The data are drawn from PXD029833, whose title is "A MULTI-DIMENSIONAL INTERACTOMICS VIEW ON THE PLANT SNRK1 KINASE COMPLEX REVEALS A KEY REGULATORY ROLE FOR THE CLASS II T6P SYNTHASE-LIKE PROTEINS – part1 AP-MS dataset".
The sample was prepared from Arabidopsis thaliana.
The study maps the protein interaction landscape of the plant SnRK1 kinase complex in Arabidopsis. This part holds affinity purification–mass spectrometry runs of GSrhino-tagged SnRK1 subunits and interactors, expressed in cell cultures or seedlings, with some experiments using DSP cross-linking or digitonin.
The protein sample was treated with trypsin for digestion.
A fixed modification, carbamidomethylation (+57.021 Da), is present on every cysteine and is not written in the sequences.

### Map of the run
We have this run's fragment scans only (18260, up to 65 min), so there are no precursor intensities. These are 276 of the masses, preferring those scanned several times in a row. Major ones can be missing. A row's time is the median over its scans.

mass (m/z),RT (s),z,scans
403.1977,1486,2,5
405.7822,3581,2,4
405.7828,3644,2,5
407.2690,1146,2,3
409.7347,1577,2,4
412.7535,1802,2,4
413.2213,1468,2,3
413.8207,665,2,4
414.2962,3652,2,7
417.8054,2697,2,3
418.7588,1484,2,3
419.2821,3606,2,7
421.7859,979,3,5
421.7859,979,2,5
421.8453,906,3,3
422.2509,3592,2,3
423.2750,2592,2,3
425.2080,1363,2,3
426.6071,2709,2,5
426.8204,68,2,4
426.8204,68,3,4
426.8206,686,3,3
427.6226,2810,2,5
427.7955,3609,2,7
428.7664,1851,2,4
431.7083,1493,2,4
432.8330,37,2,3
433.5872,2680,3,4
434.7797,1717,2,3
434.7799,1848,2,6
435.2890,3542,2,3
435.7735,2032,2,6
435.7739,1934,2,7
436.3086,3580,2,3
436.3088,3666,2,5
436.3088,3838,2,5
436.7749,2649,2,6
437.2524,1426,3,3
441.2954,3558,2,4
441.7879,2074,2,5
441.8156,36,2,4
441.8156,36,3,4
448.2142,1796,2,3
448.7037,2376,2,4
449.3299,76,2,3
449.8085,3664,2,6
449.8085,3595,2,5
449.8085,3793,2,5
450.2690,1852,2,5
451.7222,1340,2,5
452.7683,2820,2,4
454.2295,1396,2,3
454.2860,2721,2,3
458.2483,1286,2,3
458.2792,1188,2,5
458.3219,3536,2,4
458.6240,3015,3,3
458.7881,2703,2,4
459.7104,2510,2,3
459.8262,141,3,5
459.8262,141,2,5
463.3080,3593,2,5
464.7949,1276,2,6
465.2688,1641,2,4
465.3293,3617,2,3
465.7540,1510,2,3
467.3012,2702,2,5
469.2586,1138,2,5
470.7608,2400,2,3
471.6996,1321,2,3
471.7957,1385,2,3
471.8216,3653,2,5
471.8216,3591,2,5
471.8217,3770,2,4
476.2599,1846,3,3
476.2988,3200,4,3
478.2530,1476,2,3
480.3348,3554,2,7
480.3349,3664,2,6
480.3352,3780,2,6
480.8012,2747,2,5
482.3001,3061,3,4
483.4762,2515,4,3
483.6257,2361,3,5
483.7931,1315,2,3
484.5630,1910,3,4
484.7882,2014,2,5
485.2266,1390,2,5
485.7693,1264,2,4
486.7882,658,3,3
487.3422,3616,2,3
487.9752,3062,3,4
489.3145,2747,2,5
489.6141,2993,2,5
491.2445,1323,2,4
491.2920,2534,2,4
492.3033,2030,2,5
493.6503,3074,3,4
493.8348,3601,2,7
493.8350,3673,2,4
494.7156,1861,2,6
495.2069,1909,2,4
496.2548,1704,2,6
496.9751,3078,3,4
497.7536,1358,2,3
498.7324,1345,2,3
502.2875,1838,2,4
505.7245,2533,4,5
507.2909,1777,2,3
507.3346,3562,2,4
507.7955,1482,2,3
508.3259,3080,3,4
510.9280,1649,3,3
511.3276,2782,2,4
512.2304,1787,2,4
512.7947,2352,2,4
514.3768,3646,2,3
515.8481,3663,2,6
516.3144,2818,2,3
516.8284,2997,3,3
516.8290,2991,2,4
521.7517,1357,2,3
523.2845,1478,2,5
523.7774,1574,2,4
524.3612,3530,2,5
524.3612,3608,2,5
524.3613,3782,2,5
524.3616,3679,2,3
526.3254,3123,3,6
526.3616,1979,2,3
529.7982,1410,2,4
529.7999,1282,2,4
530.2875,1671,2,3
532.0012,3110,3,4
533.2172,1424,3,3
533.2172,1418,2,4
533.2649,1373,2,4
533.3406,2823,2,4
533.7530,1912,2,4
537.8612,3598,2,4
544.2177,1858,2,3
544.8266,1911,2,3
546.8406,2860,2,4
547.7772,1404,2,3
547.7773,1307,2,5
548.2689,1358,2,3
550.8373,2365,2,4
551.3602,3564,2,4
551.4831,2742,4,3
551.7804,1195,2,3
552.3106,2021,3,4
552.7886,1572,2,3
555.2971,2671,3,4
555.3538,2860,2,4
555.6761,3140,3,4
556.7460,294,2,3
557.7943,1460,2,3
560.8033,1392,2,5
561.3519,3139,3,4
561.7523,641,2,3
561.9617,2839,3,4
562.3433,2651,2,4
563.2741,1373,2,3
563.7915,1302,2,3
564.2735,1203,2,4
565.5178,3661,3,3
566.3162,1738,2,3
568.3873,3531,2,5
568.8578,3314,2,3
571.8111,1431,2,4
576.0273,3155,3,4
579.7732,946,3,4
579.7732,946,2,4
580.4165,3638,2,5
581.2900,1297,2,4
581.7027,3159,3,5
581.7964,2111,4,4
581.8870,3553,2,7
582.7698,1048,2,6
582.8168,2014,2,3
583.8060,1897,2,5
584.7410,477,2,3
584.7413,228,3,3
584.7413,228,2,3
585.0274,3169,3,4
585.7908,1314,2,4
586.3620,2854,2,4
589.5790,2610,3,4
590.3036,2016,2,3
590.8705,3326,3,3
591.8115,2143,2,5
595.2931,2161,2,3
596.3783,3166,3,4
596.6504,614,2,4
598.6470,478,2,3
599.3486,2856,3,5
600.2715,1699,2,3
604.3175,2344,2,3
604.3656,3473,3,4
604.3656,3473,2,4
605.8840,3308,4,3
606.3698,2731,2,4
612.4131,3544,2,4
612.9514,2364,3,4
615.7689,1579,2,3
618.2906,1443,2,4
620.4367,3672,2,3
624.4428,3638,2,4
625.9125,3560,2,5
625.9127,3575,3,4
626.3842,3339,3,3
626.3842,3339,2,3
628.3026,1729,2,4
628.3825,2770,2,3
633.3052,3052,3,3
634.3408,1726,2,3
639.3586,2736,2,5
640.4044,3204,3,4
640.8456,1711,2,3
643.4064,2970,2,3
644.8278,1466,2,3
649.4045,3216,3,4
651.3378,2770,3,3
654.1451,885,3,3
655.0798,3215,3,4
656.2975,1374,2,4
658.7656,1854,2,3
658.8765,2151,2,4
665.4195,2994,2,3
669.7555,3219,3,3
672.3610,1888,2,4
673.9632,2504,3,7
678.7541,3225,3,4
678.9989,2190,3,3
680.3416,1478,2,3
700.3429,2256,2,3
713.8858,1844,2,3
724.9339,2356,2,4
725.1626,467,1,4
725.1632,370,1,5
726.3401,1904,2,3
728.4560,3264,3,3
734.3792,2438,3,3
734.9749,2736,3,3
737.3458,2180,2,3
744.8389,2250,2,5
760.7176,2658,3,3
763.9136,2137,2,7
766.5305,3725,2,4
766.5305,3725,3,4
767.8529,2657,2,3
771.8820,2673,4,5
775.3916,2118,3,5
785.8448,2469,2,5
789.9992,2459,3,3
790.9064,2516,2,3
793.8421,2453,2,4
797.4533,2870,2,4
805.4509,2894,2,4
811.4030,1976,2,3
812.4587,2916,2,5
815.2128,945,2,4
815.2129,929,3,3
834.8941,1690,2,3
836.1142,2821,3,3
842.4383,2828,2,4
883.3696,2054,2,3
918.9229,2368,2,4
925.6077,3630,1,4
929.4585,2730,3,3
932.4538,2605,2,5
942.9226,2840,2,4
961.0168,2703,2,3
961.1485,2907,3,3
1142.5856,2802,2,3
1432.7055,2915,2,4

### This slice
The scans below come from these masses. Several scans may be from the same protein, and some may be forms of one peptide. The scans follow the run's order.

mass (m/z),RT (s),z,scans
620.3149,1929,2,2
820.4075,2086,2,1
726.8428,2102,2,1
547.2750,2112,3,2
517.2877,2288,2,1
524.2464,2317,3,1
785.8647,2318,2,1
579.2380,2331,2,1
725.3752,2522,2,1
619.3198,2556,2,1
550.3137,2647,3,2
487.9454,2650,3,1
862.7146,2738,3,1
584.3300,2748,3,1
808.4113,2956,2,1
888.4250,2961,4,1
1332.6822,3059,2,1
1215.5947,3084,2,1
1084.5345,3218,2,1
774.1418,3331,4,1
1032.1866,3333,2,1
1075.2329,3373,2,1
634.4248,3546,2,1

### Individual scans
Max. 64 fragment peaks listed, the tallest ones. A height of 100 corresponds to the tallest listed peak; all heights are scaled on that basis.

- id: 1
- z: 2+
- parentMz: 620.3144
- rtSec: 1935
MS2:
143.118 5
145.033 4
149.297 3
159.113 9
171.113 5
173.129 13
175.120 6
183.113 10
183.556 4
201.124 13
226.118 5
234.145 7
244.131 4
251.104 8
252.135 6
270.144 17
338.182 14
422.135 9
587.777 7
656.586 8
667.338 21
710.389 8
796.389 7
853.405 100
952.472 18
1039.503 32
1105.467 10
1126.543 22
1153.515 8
Peak labels:
175.120 y(1)
338.182 y(2)
667.338 y(5)
796.389 y(6)
853.405 y(7)
952.472 y(8)
1039.503 y(9)
1126.543 y(10)
201.124 b(2)
183.113 b(2)-H2O
270.144 b(3)-H2O
173.129 a(2)
226.118 internal-SVG-H2O
244.131 internal-SVG
Candidates:
* LSSVGESIEYR - 0.99

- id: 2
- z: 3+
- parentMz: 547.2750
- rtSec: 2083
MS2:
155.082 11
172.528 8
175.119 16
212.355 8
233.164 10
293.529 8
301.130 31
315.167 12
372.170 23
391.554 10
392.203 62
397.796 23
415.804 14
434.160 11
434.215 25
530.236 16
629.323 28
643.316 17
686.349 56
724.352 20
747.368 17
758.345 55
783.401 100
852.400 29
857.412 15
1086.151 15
Peak labels:
175.119 y(1)
629.323 y(5)
315.167 y(5)++
686.349 y(6)
783.401 y(7)
392.203 y(7)++
301.130 b(2)
372.170 b(3)
530.236 b(5)
643.316 b(6)
758.345 b(7)
857.412 b(8)
724.352 b(14)-H2O++
155.082 internal-PG
Candidates:
* YHASAIDVPGPEVER - 0.99

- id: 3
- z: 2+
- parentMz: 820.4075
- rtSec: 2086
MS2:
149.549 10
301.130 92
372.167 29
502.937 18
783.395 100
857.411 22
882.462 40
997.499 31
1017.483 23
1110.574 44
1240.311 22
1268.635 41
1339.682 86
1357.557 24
The same neutral mass as scan 2, in a different charge state and at about the same time. Shared peaks include scan 2's b(2), b(3), b(8) and y(7).
Peak labels:
783.395 y(7)
882.462 y(8)
997.499 y(9)
1110.574 y(10)
1268.635 y(12)
1339.682 y(13)
301.130 b(2)
372.167 b(3)
857.411 b(8)
Candidates:
* YHASAIDVPGPEVER - 0.90

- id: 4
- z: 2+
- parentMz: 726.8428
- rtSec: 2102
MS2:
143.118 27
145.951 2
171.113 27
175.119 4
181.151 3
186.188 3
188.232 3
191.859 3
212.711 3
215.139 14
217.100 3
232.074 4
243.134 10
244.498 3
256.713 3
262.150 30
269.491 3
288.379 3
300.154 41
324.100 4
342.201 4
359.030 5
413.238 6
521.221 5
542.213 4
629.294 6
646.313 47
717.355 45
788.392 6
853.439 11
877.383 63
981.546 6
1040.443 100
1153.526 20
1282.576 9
Peak labels:
175.119 y(1)
262.150 y(2)
646.313 y(6)
717.355 y(7)
877.383 y(8)
1040.443 y(9)
1153.526 y(10)
1282.576 y(11)
171.113 b(2)
300.154 b(3)
413.238 b(4)
629.294 y(6)-NH3
143.118 a(2)
215.139 internal-IE-CO
232.074 internal-CA
243.134 internal-IE
324.100 internal-YC
Candidates:
* GIEIYCAPTADSR - 0.99

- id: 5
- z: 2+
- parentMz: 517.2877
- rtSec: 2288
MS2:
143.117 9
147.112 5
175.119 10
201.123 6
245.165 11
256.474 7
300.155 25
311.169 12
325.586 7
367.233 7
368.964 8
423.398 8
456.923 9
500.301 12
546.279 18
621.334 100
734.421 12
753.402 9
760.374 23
Peak labels:
175.119 y(1)
621.334 y(5)
311.169 y(5)++
734.421 y(6)
300.155 b(3)
760.374 b(7)
Candidates:
* ADLLPSYVR - 0.95

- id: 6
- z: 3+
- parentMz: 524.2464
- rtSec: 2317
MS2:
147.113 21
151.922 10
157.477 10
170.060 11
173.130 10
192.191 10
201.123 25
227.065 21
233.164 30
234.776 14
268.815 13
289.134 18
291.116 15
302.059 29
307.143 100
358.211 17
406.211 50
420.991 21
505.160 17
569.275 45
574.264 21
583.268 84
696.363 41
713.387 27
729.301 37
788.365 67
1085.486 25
Peak labels:
147.113 y(1)
307.143 y(2)
406.211 y(3)
569.275 y(4)
729.301 y(5)
583.268 b(9)++
289.134 y(2)-H2O
227.065 b(2)-H2O
696.363 b(6)-H2O
Candidates:
* EDLKDIQCYVCK - 0.99

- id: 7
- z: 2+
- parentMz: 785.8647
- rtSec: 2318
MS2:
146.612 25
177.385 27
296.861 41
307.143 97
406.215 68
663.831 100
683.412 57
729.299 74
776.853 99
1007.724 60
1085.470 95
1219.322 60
Same neutral mass as scan 6, at another charge and at about the same time. Shared peaks include scan 6's y(2), y(3) and y(5).
Peak labels:
307.143 y(2)
406.215 y(3)
729.299 y(5)
1085.470 y(8)
663.831 y(10)++
776.853 parent-H2O++
Candidates:
* EDLKDIQCYVCK - 0.90

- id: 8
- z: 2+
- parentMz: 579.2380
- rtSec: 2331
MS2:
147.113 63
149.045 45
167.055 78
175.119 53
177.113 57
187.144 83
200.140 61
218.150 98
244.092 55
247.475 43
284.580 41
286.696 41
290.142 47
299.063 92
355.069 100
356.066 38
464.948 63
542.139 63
Peak labels: no ion series assigned
Candidates: no confident match

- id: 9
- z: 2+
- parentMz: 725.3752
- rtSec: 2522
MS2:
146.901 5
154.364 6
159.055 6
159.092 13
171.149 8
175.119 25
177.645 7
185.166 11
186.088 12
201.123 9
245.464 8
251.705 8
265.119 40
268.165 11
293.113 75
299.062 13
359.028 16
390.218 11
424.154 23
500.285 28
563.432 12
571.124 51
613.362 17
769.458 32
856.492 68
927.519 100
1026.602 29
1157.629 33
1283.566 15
Peak labels:
175.119 y(1)
500.285 y(4)
613.362 y(5)
769.458 y(7)
856.492 y(8)
927.519 y(9)
1026.602 y(10)
1157.629 y(11)
293.113 b(2)
424.154 b(3)
265.119 a(2)
Candidates:
* YEMVASGVLPIDR - 0.99

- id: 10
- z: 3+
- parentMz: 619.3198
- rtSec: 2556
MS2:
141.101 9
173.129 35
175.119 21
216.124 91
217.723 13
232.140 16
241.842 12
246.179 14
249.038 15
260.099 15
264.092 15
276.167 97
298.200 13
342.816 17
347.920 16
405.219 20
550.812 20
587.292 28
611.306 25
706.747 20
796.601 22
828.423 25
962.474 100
Peak labels: no ion series assigned
Candidates: unknown

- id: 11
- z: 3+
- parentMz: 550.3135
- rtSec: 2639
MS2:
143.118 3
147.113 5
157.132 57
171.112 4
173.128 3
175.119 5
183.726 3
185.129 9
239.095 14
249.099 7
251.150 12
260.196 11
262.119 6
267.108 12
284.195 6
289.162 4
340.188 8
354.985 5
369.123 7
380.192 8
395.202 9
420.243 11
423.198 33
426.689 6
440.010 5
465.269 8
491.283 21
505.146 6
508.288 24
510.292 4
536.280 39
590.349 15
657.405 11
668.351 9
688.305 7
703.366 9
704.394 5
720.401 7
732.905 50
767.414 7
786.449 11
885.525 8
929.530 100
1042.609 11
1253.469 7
Peak labels:
147.113 y(1)
420.243 y(4)
491.283 y(5)
590.349 y(6)
929.530 y(9)
465.269 y(9)++
1042.609 y(10)
704.394 y(13)++
732.905 y(14)++
185.129 b(2)
720.401 b(7)
157.132 a(2)
143.118 internal-IG-CO
171.112 internal-IG
249.099 internal-EH-H2O
251.150 internal-HI
267.108 internal-EH
284.195 internal-LVA
340.188 internal-IPE
380.192 internal-EHI
423.198 internal-GVEH
510.292 internal-PELVA
Candidates:
* AIGVEHIPELVASSVK - 0.99

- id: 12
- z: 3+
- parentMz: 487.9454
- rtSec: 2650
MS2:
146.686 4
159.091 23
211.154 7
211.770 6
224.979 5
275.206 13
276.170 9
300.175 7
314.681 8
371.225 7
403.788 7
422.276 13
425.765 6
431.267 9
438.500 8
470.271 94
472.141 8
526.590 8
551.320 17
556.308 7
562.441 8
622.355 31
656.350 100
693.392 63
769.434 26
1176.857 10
Peak labels:
275.206 y(2)
422.276 y(3)
551.320 y(4)
622.355 y(5)
693.392 y(6)
470.271 b(4)
656.350 b(5)
769.434 b(6)
276.170 internal-FK
159.091 immonium W
Candidates:
* RVVDWLAAEFKK - 0.99

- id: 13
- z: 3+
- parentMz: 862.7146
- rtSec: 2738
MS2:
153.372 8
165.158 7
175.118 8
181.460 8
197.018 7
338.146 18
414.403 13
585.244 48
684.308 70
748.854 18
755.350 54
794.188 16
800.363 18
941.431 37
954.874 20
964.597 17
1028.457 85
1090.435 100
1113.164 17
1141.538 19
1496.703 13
Peak labels:
175.118 y(1)
585.244 y(4)
684.308 y(5)
755.350 y(6)
941.431 y(7)
1028.457 y(8)
1141.538 y(9)
1496.703 y(13)
748.854 y(13)++
1090.435 b(9)
Candidates:
* SFGHLCCVEPGNSLSWAVSCYR - 0.90

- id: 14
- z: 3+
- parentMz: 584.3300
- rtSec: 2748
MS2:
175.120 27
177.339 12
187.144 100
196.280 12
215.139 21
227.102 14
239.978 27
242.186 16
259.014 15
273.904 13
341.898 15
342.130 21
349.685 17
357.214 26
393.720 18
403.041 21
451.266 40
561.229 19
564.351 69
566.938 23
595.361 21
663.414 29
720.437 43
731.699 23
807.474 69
Peak labels:
175.120 y(1)
451.266 y(3)
564.351 y(4)
663.414 y(5)
720.437 y(6)
807.474 y(7)
215.139 b(2)
187.144 a(2)
227.102 internal-PE
242.186 internal-LK
342.130 internal-DPE
357.214 internal-LKD
Candidates:
* TILKDPEFSGVLYLR - 0.99

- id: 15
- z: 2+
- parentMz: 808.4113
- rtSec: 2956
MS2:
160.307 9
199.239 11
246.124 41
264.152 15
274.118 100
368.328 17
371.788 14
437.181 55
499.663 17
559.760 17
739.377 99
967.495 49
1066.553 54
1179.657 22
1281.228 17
Peak labels:
739.377 y(7)
967.495 y(9)
1066.553 y(10)
1179.657 y(11)
274.118 b(2)
437.181 b(3)
246.124 a(2)
Candidates:
* SWYIVDLPGYGFAK - 0.90

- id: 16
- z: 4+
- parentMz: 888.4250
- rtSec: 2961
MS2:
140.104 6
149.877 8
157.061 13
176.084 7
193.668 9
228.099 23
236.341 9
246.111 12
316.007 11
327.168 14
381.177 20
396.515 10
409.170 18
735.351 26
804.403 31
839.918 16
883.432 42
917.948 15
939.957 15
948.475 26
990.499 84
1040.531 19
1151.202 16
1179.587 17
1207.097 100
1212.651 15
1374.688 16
Peak labels:
804.403 y(13)++
839.918 y(14)++
883.432 y(15)++
939.957 y(16)++
990.499 y(17)++
1207.097 y(21)++
246.111 b(3)
409.170 b(4)
157.061 b(2)-H2O
228.099 b(3)-H2O
381.177 a(4)
Candidates:
* SSAYVDSPMSIGYNVTISAPHMHAMCLQLLEK - 0.90

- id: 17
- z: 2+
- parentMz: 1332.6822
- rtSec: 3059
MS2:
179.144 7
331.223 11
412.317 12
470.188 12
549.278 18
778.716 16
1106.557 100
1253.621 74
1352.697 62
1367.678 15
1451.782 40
Peak labels:
549.278 y(5)
1106.557 y(10)
1253.621 y(11)
1352.697 y(12)
1451.782 y(13)
Candidates:
* LLSEAAENGSQLVVFPEAFIGGYPR - 0.60
* something else - 0.40

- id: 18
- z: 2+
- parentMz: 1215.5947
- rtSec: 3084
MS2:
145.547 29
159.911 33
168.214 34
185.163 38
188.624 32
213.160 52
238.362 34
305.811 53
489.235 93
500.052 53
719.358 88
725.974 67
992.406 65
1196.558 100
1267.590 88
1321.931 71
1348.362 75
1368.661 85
Peak labels:
489.235 y(5)
719.358 y(7)
1196.558 y(11)
1267.590 y(12)
1368.661 y(13)
213.160 b(2)
185.163 a(2)
Candidates:
* VLDVGSGTGYLTACFAVMVGAEGR - 0.90

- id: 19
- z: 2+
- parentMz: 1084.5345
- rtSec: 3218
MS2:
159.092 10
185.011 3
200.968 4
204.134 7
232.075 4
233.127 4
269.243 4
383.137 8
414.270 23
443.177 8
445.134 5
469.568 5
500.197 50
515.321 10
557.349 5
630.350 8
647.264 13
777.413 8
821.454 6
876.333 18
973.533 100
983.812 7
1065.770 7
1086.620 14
Peak labels:
204.134 y(2)
414.270 y(4)
515.321 y(5)
630.350 y(6)
777.413 y(7)
973.533 y(9)
1086.620 y(10)
159.092 immonium W
Candidates:
* CIWGFGDGSTIPVFDTPIGK at M+1 - 0.90

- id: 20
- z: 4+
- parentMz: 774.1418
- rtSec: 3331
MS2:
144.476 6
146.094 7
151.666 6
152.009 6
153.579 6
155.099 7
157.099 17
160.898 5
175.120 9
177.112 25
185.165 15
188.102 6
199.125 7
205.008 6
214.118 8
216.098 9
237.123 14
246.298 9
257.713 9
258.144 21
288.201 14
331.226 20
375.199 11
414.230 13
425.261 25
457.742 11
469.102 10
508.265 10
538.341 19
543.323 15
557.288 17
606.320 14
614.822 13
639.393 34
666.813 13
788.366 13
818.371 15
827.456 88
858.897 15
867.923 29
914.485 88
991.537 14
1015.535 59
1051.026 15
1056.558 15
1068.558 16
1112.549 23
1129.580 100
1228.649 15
Peak labels:
175.120 y(1)
288.201 y(2)
425.261 y(3)
538.341 y(4)
639.393 y(5)
827.456 y(7)
414.230 y(7)++
914.485 y(8)
457.742 y(8)++
1015.535 y(9)
508.265 y(9)++
1129.580 y(10)
1228.649 y(11)
614.822 y(11)++
157.099 b(2)
258.144 b(3)
1112.549 y(10)-NH3
606.320 y(11)-NH3++
867.923 b(15)-H2O++
188.102 internal-QS-CO
214.118 internal-VN
216.098 internal-QS
Candidates:
* VGTYDTQLVEHFFQSLVNTSGMTLHIR - 0.90

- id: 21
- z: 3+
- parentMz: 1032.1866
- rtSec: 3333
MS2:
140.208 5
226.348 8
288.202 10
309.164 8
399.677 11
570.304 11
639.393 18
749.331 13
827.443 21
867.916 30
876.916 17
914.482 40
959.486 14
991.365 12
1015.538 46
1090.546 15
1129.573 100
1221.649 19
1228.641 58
Peak labels:
288.202 y(2)
639.393 y(5)
827.443 y(7)
914.482 y(8)
1015.538 y(9)
1129.573 y(10)
1228.641 y(11)
876.916 b(15)++
1090.546 b(19)++
959.486 b(9)-H2O
867.916 b(15)-H2O++
Candidates:
* VGTYDTQLVEHFFQSLVNTSGMTLHIR at M+1 - 0.90

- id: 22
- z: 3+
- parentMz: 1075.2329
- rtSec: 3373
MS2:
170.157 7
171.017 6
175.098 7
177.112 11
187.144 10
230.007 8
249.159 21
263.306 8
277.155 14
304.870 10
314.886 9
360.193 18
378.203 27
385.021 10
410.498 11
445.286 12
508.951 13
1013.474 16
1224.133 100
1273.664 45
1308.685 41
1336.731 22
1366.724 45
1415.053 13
Peak labels:
1224.133 y(21)++
1273.664 y(22)++
277.155 b(2)
378.203 b(3)
360.193 b(3)-H2O
249.159 a(2)
Candidates:
* LYTINAVGTVDDIFQHVLPIFNSFEQLK at M+2 - 0.50
* LYTIN(+0.98)AVGTVDDIFQHVLPIFNSFEQLK at M+1 - 0.10
* something else - 0.40
Deamidation and a 13C precursor both add about 1 Da.

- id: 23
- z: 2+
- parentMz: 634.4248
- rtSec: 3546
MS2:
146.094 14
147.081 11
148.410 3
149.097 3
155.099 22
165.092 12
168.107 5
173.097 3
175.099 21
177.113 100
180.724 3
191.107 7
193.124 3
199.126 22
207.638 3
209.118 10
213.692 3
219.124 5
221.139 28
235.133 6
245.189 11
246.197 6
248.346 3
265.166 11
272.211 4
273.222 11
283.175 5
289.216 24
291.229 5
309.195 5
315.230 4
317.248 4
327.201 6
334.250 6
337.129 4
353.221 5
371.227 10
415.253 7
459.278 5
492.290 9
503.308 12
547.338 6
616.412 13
Peak labels: no ion series assigned
Candidates: unassigned

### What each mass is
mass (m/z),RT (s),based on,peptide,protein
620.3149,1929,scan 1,LSSVGESIEYR,SRP14
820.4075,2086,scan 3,YHASAIDVPGPEVER,NIT4
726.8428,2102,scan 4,GIEIYCAPTADSR,NIT4
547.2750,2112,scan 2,YHASAIDVPGPEVER,NIT4
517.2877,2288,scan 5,ADLLPSYVR,LSG1-1
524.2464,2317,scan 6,EDLKDIQCYVCK,CCHC-type domain-containing protein (A0A654FI58)
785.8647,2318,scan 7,EDLKDIQCYVCK,CCHC-type domain-containing protein (A0A654FI58)
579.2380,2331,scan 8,no label,-
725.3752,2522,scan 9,YEMVASGVLPIDR,LSG1-1
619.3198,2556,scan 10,no label,-
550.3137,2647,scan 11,AIGVEHIPELVASSVK,PIMT1
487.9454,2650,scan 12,RVVDWLAAEFKK,HSP70-6
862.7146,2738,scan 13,SFGHLCCVEPGNSLSWAVSCYR,CCHC-type domain-containing protein (A0A654FI58)
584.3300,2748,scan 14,TILKDPEFSGVLYLR,TRB1
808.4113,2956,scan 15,SWYIVDLPGYGFAK,EMB2001
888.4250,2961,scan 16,SSAYVDSPMSIGYNVTISAPHMHAMCLQLLEK,PIMT1
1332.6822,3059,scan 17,LLSEAAENGSQLVVFPEAFIGGYPR (uncertain),"NIT4, if the peptide is right"
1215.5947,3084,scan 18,VLDVGSGTGYLTACFAVMVGAEGR,a variant or close relative of PIMT1
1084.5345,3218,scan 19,CIWGFGDGSTIPVFDTPIGK at M+1,NIT4
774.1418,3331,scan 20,VGTYDTQLVEHFFQSLVNTSGMTLHIR,HISN5A (or a close relative)
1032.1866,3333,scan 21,VGTYDTQLVEHFFQSLVNTSGMTLHIR at M+1,HISN5A (or a close relative)
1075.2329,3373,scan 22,LYTINAVGTVDDIFQHVLPIFNSFEQLK at M+2 (only a guess),"UMK2, if the peptide is right"
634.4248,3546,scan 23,no label,-

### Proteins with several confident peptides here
- Scans 2, 3, 4 and 19: 3 peptides of Bifunctional nitrilase/nitrile hydratase NIT4 (NIT4, P46011). These scans cover residues 106-120, 172-191 and 213-225 of its 355 residues. Scan 17 may belong here too.
- Scans 5 and 9: 2 peptides of GTPase LSG1-1 (LSG1-1, Q9SHS8). These scans cover residues 208-216 and 369-381 of its 537 residues.
- Scans 6, 7 and 13: 2 peptides of CCHC-type domain-containing protein (AN1_LOCUS14673, A0A654FI58). These scans cover residues 257-290 of its 553 residues.
- Scans 11, 16 and 18: 3 peptides of Protein-L-isoaspartate O-methyltransferase 1 (PIMT1, Q42539) or of its close relatives.